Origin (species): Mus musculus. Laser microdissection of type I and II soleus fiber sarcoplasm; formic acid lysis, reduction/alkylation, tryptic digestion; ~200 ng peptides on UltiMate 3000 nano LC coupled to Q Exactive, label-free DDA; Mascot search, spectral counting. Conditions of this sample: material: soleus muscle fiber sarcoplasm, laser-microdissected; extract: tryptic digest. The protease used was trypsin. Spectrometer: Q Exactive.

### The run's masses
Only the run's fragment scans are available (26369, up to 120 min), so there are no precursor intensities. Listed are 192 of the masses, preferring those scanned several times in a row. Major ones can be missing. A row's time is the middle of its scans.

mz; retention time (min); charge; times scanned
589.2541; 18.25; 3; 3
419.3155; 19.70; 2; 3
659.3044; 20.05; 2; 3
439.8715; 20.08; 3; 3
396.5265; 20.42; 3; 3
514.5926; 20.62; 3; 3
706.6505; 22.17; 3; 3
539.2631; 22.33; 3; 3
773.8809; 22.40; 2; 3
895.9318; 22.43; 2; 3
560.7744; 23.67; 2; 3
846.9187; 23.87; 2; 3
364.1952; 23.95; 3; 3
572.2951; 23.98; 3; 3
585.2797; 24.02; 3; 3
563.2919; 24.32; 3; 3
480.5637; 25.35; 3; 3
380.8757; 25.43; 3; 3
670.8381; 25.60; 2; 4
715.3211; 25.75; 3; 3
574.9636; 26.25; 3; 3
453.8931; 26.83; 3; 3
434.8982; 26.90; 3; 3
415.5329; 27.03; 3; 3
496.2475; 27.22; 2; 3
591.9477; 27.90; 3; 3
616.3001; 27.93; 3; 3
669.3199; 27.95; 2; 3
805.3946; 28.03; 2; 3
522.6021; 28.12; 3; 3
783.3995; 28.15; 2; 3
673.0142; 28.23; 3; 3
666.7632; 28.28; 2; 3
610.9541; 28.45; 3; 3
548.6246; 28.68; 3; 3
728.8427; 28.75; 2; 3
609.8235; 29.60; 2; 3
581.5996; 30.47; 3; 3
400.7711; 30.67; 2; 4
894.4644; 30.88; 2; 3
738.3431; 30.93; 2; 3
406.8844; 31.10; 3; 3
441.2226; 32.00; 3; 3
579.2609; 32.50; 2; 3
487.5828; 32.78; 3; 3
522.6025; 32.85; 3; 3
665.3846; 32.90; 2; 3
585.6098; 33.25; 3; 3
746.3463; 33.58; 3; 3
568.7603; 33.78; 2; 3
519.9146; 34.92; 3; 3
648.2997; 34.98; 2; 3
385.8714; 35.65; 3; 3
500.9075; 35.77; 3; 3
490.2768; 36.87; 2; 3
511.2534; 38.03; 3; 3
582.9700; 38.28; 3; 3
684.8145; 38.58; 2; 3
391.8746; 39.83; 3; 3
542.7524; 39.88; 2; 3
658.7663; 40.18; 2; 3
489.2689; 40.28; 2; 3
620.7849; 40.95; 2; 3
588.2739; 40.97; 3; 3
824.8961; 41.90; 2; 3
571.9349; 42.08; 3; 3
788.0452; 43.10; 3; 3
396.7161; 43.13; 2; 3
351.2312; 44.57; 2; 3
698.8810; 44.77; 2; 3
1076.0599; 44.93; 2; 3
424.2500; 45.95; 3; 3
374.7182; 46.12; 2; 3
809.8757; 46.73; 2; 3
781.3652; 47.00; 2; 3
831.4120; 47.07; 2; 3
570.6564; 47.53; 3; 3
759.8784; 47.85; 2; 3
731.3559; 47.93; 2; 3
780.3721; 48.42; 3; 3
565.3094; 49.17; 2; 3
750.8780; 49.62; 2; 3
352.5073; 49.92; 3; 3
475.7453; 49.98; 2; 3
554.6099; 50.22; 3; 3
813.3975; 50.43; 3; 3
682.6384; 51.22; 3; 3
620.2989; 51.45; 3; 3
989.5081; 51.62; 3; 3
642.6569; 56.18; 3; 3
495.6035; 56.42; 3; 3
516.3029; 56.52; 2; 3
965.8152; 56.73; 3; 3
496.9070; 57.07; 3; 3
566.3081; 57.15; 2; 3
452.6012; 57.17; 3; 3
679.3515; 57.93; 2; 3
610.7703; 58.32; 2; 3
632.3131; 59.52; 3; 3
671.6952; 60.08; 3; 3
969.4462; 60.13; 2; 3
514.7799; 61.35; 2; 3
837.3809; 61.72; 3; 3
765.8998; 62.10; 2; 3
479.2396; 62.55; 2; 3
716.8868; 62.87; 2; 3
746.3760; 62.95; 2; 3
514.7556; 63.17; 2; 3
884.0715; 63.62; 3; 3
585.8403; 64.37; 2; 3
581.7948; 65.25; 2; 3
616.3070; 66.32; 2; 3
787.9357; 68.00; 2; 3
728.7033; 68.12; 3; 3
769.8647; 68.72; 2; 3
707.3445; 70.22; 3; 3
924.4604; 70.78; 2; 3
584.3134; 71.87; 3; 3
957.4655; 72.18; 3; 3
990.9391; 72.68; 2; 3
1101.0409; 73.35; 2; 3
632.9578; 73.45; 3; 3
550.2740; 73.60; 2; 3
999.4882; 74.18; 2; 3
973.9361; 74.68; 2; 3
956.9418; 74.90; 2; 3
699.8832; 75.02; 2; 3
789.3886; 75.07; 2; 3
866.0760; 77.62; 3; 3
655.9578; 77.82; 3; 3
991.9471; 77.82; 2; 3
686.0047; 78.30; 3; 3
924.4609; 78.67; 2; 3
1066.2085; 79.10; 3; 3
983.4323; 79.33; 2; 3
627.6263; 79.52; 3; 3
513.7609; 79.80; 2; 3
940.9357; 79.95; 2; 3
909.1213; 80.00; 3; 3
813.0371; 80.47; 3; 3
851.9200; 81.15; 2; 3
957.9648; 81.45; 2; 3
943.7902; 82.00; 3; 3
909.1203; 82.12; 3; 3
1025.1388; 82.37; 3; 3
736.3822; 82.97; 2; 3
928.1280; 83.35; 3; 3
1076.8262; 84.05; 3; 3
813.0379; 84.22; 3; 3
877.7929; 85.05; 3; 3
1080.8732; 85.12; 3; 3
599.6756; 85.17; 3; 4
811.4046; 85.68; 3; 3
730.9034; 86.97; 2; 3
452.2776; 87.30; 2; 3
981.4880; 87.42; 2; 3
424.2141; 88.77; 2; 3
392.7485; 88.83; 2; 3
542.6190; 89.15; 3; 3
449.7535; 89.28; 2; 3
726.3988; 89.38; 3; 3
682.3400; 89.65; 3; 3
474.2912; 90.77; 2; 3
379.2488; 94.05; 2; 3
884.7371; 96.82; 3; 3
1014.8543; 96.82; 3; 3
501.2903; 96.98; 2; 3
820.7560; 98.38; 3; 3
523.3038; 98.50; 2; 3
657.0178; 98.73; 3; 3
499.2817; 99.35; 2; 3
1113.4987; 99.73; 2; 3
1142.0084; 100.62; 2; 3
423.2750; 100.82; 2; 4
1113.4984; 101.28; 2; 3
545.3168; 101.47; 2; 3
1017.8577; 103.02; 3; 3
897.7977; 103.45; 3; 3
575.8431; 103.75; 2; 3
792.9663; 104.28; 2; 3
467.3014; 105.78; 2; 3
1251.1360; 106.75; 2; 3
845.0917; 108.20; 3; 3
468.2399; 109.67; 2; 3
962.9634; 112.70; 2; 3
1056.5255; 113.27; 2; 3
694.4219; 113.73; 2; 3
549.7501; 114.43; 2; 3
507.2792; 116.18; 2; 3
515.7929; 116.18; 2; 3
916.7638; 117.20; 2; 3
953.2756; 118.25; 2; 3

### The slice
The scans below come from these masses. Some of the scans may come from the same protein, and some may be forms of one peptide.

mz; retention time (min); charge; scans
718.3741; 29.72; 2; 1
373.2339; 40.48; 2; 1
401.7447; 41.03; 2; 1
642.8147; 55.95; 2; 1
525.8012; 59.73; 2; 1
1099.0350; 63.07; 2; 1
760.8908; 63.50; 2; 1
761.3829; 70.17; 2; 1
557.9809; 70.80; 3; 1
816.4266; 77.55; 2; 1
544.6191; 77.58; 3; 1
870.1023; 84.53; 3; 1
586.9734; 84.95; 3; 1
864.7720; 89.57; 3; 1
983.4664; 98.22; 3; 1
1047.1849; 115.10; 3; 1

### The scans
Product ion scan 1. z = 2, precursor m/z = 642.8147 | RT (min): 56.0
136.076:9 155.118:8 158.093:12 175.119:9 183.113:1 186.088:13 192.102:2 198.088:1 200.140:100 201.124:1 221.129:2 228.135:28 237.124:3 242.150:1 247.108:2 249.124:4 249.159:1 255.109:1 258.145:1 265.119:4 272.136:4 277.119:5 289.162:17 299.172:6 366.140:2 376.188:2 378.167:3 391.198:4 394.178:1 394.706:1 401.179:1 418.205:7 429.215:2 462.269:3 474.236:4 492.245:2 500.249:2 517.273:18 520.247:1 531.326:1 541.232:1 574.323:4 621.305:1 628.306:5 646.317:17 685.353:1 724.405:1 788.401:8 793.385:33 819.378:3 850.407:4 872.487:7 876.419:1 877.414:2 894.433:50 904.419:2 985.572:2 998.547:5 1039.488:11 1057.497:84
Putative peptide: (+57.02)-GLYTFEVENR (confidence 70%)
Source protein: Titin (Ttn, A2ASS6), if the peptide is right
Annotation:
136.076,imm Y
158.093,y1-NH3+
175.119,y1+
200.140,a2+
221.129,TF-CO internal
228.135,b2+
237.124,YT-CO internal
247.108,YT-H2O internal
249.124,TF internal
265.119,YT internal
272.136,y2-NH3+
277.119,FE internal
289.162,y2+
376.188,FEV internal
378.167,TFE internal
391.198,b3+
401.179,y3-NH3+
418.205,y3+
474.236,b4-H2O+
492.245,b4+
500.249,y4-NH3+
517.273,y4+
520.247,y8-H2O++
541.232,YTFE internal
621.305,b5-H2O+
628.306,y5-H2O+
646.317,y5+
793.385,y6+
876.419,y7-H2O+
877.414,y7-NH3+
894.433,y7+
1039.488,y8-H2O+
1057.497,y8+

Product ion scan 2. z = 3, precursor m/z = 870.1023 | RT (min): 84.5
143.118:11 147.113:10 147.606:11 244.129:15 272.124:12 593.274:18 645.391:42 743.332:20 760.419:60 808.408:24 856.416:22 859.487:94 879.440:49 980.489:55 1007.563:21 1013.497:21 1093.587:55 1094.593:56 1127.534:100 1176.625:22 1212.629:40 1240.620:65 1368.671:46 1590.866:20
Putative peptide: DGVLLRDDENLQM(+15.99)SFVDNVATLK (confidence 90%)
Source protein: Titin (Ttn, A2ASS6)
Annotation:
147.113,y1+
244.129,a3+
272.124,b3+
645.391,y6+
760.419,y7+
859.487,y8+
1013.497,b9+
1093.587,y10+
1094.593,y10+ iso1
1127.534,b10+
1176.625,y11-CH4SO+
1212.629,a11+
1240.620,b11+
1368.671,b12+

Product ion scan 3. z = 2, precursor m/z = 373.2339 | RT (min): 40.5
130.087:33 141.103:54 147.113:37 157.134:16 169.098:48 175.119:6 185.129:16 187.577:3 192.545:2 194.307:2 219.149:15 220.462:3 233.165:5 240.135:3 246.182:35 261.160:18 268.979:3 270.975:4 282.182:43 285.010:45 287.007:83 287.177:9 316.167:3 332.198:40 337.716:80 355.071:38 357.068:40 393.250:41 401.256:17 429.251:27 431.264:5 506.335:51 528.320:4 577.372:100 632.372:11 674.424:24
Putative peptide: APAIFVK (confidence 99%)
Source protein: Titin (Ttn, A2ASS6)
Annotation:
130.087,y1-NH3+
141.103,a2+
147.113,y1+
157.134,AI-CO internal
169.098,b2+
185.129,AI internal
233.165,IF-CO internal
240.135,b3+
246.182,y2+
261.160,IF internal
282.182,PAI internal
332.198,AIF internal
337.716,y6++
393.250,y3+
429.251,PAIF internal
431.264,AIFV internal
506.335,y4+
528.320,PAIFV internal
577.372,y5+
674.424,y6+

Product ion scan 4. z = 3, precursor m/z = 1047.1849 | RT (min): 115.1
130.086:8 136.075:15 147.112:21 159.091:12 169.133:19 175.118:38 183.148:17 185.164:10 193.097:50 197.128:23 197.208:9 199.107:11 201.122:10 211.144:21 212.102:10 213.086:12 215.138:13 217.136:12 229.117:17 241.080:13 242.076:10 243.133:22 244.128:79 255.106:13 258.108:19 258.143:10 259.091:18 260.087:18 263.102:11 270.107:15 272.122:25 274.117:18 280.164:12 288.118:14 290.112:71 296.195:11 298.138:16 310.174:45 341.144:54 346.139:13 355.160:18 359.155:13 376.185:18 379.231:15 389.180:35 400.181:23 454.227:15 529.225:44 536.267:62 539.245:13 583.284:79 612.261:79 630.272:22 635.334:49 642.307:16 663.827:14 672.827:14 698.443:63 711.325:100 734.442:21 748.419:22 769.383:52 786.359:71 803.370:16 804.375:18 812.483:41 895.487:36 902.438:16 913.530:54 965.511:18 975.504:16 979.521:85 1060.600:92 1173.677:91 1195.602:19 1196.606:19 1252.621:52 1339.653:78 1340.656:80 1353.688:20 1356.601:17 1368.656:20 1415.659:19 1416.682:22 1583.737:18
Putative peptide: (+57.02)-DVQETVGLPVVFEC(+57.02)AVSGSEPISVSWYK (confidence 40%)
Source protein: Titin (Ttn, A2ASS6), if the peptide is right
Annotation:
130.086,y1-NH3+
136.075,imm Y
147.112,y1+
159.091,imm W
244.128,a2+
258.143,TVG internal
272.122,b2+
296.195,PVV internal
310.174,y2+
341.144,QET-H2O internal
359.155,QET internal
376.185,VFE internal
400.181,b3+
529.225,b4+
583.284,y4+
612.261,b5-H2O+
630.272,b5+
711.325,b6-H2O+
769.383,y6+
786.359,b7+
979.521,y8+
1195.602,y10+
1196.606,y10+ iso1
1252.621,y11+
1339.653,y12+
1340.656,y12+ iso1

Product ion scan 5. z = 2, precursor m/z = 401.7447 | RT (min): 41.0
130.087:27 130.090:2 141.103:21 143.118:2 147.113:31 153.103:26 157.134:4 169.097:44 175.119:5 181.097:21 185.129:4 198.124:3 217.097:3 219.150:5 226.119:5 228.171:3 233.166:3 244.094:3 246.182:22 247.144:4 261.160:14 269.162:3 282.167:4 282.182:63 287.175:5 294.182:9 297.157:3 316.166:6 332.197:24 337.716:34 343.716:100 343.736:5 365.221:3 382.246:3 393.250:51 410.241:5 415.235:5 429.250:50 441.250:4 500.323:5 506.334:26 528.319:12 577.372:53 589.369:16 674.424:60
Against scan 3, the neutral mass is about 57.02 Da heavier. Recurring here: scan 3's y1+, y2+, y3+, y4+, y5+, y6+ and y6++. Moved by the same mass: that scan's b2+ to 226.119, b3+ to 297.157.
Putative peptide: (+57.02)-APAIFVK (confidence 85%)
Source protein: Titin (Ttn, A2ASS6)
Annotation:
130.087,y1-NH3+
141.103,PA-CO internal
147.113,y1+
157.134,AI-CO internal
169.097,PA internal
185.129,AI internal
198.124,a2+
219.150,FV-CO internal
226.119,b2+
228.171,y2-H2O+
233.166,IF-CO internal
246.182,y2+
247.144,FV internal
261.160,IF internal
269.162,a3+
282.182,PAI internal
297.157,b3+
332.197,AIF internal
337.716,y6++
382.246,a4+
393.250,y3+
410.241,b4+
429.250,PAIF internal
506.334,y4+
528.319,PAIFV internal
577.372,y5+
674.424,y6+

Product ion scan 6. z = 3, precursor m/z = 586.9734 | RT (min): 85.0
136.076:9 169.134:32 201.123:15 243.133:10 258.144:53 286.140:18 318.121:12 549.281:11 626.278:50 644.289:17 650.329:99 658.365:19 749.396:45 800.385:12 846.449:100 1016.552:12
Putative peptide: (+57.02)-DIEQTVGLPVTLTC(+57.02)R (confidence 70%)
Source protein: Titin (Ttn, A2ASS6), if the peptide is right
Annotation:
201.123,TV internal
243.133,IE internal
258.144,a2+
286.140,b2+
318.121,y2-NH3+
549.281,y4+
626.278,b5-H2O+
644.289,b5+
650.329,y5+
749.396,y6+
800.385,b7+
846.449,y7+
1016.552,y9+

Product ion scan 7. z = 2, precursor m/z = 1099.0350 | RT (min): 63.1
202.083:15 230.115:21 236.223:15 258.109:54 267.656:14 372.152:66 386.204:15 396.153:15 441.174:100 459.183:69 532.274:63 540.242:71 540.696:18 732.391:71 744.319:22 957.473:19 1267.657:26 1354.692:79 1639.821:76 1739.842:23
Putative peptide: (+57.02)-AENSVGEVSSSTFLTVQEQK (confidence 40%)
Source protein: Titin (Ttn, A2ASS6), if the peptide is right
Annotation:
202.083,NS internal
230.115,a2+
258.109,b2+
372.152,b3+
386.204,y3-H2O+
441.174,b4-H2O+
459.183,b4+
532.274,y4+
540.242,b5-H2O+
732.391,y6+
744.319,b7+
1267.657,y11+
1354.692,y12+
1639.821,y15+

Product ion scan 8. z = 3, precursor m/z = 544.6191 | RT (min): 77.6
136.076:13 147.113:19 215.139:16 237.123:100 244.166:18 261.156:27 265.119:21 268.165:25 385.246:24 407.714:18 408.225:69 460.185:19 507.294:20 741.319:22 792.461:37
Putative peptide: TYFTNNVATLVFNK (confidence 99%)
Source protein: Titin (Ttn, A2ASS6)
Annotation:
136.076,imm Y
147.113,y1+
215.139,TL internal
237.123,a2+
261.156,y2+
265.119,b2+
385.246,VATL internal
408.225,y3+
507.294,y4+
741.319,b6+
792.461,y7+

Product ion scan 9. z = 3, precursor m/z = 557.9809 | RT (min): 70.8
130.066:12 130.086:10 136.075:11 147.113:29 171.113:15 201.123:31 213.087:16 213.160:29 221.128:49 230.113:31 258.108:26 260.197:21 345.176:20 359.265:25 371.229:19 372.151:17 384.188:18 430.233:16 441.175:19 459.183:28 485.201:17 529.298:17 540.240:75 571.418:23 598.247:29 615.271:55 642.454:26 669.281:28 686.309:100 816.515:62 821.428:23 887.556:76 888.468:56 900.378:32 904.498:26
Putative peptide: (+57.02)-AENSVGAVASSAVLVIK (confidence 75%)
Source protein: Titin (Ttn, A2ASS6), if the peptide is right
Annotation:
130.086,y1-NH3+
147.113,y1+
171.113,AV internal
213.160,VL internal
230.113,a2+
258.108,b2+
260.197,y2+
345.176,VASS internal
359.265,y3+
371.229,SAVL internal
372.151,b3+
441.175,b4-H2O+
459.183,b4+
540.240,b5-H2O+
571.418,y5+
598.247,b6-NH3+
615.271,b6+
642.454,y6+
669.281,b7-NH3+
686.309,b7+
816.515,y8+
887.556,y9+

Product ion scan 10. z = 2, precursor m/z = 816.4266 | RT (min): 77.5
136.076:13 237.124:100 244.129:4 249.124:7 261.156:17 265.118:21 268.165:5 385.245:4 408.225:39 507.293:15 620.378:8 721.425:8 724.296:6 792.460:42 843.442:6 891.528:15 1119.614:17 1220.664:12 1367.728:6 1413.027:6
Same neutral mass as scan 8, at another charge and at about the same time. Recurring here: that scan's b2+, y2+, y3+, y4+ and y7+.
Putative peptide: TYFTNNVATLVFNK (confidence 99%)
Source protein: Titin (Ttn, A2ASS6)
Annotation:
136.076,imm Y
237.124,a2+
244.129,y2-NH3+
249.124,FT internal
261.156,y2+
265.118,b2+
385.245,VATL internal
408.225,y3+
507.293,y4+
620.378,y5+
721.425,y6+
724.296,b6-NH3+
792.460,y7+
891.528,y8+
1119.614,y10+
1220.664,y11+
1367.728,y12+

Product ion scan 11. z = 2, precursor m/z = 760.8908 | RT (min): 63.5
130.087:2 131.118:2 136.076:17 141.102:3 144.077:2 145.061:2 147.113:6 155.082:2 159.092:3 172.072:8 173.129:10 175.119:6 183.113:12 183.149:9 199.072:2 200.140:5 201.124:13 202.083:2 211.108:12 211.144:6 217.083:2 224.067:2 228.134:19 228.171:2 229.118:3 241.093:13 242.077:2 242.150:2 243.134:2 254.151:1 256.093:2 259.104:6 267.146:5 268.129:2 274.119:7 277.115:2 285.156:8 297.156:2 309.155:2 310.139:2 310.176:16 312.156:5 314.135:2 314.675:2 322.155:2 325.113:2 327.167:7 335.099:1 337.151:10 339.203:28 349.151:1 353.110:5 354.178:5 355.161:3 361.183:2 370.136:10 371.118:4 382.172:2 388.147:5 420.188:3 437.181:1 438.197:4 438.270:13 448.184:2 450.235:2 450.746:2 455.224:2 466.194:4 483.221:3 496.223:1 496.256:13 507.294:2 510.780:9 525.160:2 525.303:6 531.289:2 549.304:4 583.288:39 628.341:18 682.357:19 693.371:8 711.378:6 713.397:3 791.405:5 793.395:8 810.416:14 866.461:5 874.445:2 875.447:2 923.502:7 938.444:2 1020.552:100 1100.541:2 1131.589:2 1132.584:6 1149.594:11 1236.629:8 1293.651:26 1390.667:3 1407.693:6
Putative peptide: INGSEPLQVSWYK (confidence 99%)
Source protein: Titin (Ttn, A2ASS6)
Annotation:
130.087,y1-NH3+
136.076,imm Y
144.077,NG-CO internal
145.061,GS internal
147.113,y1+
159.092,imm W
172.072,NG internal
183.149,PL-CO internal
199.072,SE-H2O internal
200.140,a2+
211.108,b2-NH3+
211.144,PL internal
217.083,SE internal
228.134,b2+
241.093,NGS-H2O internal
242.150,LQ internal
259.104,NGS internal
267.146,b3-H2O+
268.129,b3-NH3+
274.119,SW internal
285.156,b3+
310.176,y2+
314.135,SEP internal
339.203,PLQ internal
354.178,b4-H2O+
355.161,b4-NH3+
388.147,NGSE internal
437.181,SWY internal
438.270,PLQV internal
483.221,b5-H2O+
496.256,y3+
510.780,y8++
525.303,PLQVS internal
583.288,y4+
682.357,y5+
711.378,PLQVSW internal
793.395,y6-NH3+
810.416,y6+
923.502,y7+
1020.552,y8+
1131.589,y9-H2O+
1149.594,y9+
1236.629,y10+
1293.651,y11+
1390.667,y12-NH3+
1407.693,y12+

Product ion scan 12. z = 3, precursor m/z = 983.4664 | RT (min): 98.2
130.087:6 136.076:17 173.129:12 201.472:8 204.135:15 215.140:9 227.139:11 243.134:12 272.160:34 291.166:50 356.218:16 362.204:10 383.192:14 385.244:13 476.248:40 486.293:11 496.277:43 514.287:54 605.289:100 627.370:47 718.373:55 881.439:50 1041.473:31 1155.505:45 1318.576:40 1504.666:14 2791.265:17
Putative peptide: SAILEILSSTVEDSGQYNC(+57.02)YIENASGK (confidence 99%)
Source protein: Titin (Ttn, A2ASS6)
Annotation:
130.087,y1-NH3+
136.076,imm Y
204.135,y2+
215.140,LE-CO internal
243.134,LE internal
272.160,b3+
291.166,y3+
356.218,ILE internal
362.204,y4+
385.244,b4+
476.248,y5+
486.293,a5+
496.277,b5-H2O+
514.287,b5+
605.289,y6+
627.370,b6+
718.373,y7+
881.439,y8+
1041.473,y9+
1155.505,y10+
1318.576,y11+

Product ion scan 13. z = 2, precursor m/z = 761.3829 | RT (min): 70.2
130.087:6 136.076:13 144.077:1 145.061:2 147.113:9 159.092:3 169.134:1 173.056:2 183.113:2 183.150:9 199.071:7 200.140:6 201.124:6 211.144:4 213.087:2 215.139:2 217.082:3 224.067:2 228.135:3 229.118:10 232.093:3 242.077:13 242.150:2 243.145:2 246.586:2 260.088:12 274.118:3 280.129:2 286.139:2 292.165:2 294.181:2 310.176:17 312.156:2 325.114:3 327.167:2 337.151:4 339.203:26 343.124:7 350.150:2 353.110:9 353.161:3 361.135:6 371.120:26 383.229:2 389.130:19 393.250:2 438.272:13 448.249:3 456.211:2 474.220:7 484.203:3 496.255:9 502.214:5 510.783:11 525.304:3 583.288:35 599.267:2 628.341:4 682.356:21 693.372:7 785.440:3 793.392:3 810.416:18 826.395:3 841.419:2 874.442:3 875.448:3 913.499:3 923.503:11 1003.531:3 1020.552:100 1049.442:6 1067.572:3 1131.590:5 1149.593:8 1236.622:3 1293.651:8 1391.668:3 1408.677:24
Relative to scan 11, this peptide measures about 0.98 Da heavier. Shared peaks include that scan's y5+, y6+, y7+, y8+, y8++, y9+, y10+ and y11+. Shifted by that mass: that scan's b2+ to 229.118, b3+ to 286.139, y12+ to 1408.677.
Putative peptide: IN(+0.98)GSEPLQVSWYK (confidence 99%)
Source protein: Titin (Ttn, A2ASS6)
Annotation:
130.087,y1-NH3+
136.076,imm Y
145.061,GS internal
147.113,y1+
159.092,imm W
173.056,N(+0.98)G internal
183.150,PL-CO internal
199.071,SE-H2O internal
200.140,QV-CO internal
201.124,a2+
211.144,PL internal
217.082,SE internal
228.135,QV internal
229.118,b2+
242.077,N(+0.98)GS-H2O internal
242.150,LQ internal
260.088,N(+0.98)GS internal
274.118,SW internal
286.139,b3+
292.165,y2-H2O+
310.176,y2+
339.203,PLQ internal
350.150,WY internal
389.130,N(+0.98)GSE internal
438.272,PLQV internal
474.220,a5+
484.203,b5-H2O+
496.255,y3+
502.214,b5+
510.783,y8++
525.304,PLQVS internal
583.288,y4+
599.267,b6+
682.356,y5+
793.392,y6-NH3+
810.416,y6+
923.503,y7+
1003.531,y8-NH3+
1020.552,y8+
1131.590,y9-H2O+
1149.593,y9+
1236.622,y10+
1293.651,y11+
1408.677,y12+

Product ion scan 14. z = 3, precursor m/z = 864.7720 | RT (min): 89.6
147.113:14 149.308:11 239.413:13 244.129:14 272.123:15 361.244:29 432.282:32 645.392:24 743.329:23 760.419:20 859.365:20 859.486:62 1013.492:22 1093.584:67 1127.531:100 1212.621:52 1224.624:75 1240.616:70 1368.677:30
Against scan 2, this peptide measures about 15.99 Da lighter. The peaks in common include that scan's b10+, b11+, b12+, y1+, y6+, y7+, y8+ and y10+.
Putative peptide: DGVLLRDDENLQMSFVDNVATLK (confidence 99%)
Source protein: Titin (Ttn, A2ASS6)
Annotation:
147.113,y1+
244.129,a3+
272.123,b3+
361.244,y3+
432.282,y4+
645.392,y6+
760.419,y7+
859.486,y8+
1013.492,b9+
1093.584,y10+
1127.531,b10+
1212.621,a11+
1224.624,y11+
1240.616,b11+
1368.677,b12+

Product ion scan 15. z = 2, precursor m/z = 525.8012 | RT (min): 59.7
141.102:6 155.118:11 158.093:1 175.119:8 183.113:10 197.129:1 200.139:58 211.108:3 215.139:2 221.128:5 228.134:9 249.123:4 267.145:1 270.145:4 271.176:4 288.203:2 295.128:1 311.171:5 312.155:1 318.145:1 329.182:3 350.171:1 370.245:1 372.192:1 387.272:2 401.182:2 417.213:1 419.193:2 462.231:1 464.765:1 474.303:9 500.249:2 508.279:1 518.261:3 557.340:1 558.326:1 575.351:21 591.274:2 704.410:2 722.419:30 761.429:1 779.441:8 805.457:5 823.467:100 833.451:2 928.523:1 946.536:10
Putative peptide: NITFTSVIR (confidence 99%)
Source protein: Titin (Ttn, A2ASS6)
Annotation:
158.093,y1-NH3+
175.119,y1+
197.129,IT-H2O internal
200.139,a2+
211.108,b2-NH3+
215.139,IT internal
221.128,TF-CO internal
228.134,b2+
249.123,TF internal
271.176,y2-NH3+
288.203,y2+
311.171,b3-H2O+
312.155,b3-NH3+
329.182,b3+
350.171,TFT internal
370.245,y3-NH3+
387.272,y3+
474.303,y4+
557.340,y5-H2O+
558.326,y5-NH3+
575.351,y5+
704.410,y6-H2O+
722.419,y6+
805.457,y7-H2O+
823.467,y7+

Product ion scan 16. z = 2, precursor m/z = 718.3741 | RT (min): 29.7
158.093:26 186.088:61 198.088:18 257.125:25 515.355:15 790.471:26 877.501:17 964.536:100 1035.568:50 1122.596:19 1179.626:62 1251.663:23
Putative peptide: NAAGSASSSTSLK(+27.99)VK (confidence 65%); NAAGSASSSTSLKVK(+27.99) (confidence 20%)
Localization is not certain.
Source protein: Titin (Ttn, A2ASS6)
Annotation (first sequence):
158.093,a2+
186.088,b2+
257.125,b3+
515.355,y4+
790.471,y7+
877.501,y8+
964.536,y9+
1035.568,y10+
1122.596,y11+
1179.626,y12+

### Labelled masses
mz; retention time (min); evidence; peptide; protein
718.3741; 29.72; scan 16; NAAGSASSSTSLK(+27.99)VK (site uncertain); Ttn
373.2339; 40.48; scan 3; APAIFVK; Ttn
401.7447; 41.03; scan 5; (+57.02)-APAIFVK; Ttn
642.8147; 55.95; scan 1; (+57.02)-GLYTFEVENR (uncertain); Ttn, if the peptide is right
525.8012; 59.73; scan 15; NITFTSVIR; Ttn
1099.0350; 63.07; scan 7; (+57.02)-AENSVGEVSSSTFLTVQEQK (only a guess); Ttn, if the peptide is right
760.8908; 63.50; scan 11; INGSEPLQVSWYK; Ttn
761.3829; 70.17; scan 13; IN(+0.98)GSEPLQVSWYK; Ttn
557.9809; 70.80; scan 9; (+57.02)-AENSVGAVASSAVLVIK (uncertain); Ttn, if the peptide is right
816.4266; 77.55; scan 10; TYFTNNVATLVFNK; Ttn
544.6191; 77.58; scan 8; TYFTNNVATLVFNK; Ttn
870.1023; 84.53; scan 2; DGVLLRDDENLQM(+15.99)SFVDNVATLK; Ttn
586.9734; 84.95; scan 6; (+57.02)-DIEQTVGLPVTLTC(+57.02)R (uncertain); Ttn, if the peptide is right
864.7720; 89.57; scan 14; DGVLLRDDENLQMSFVDNVATLK; Ttn
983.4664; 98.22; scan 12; SAILEILSSTVEDSGQYNC(+57.02)YIENASGK; Ttn
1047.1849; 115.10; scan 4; (+57.02)-DVQETVGLPVVFEC(+57.02)AVSGSEPISVSWYK (only a guess); Ttn, if the peptide is right

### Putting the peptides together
- Scans 2, 3, 5, 8, 10, 11, 12, 13, 14, 15 and 16: 7 peptides of Titin (Ttn, A2ASS6). These scans cover residues 6797-6805, 7015-7028, 7099-7121, 8027-8039, 8270-8284, 8754-8760 and 8810-8836 of its 35213 residues. Scans 1, 4, 6, 7 and 9 may belong here too.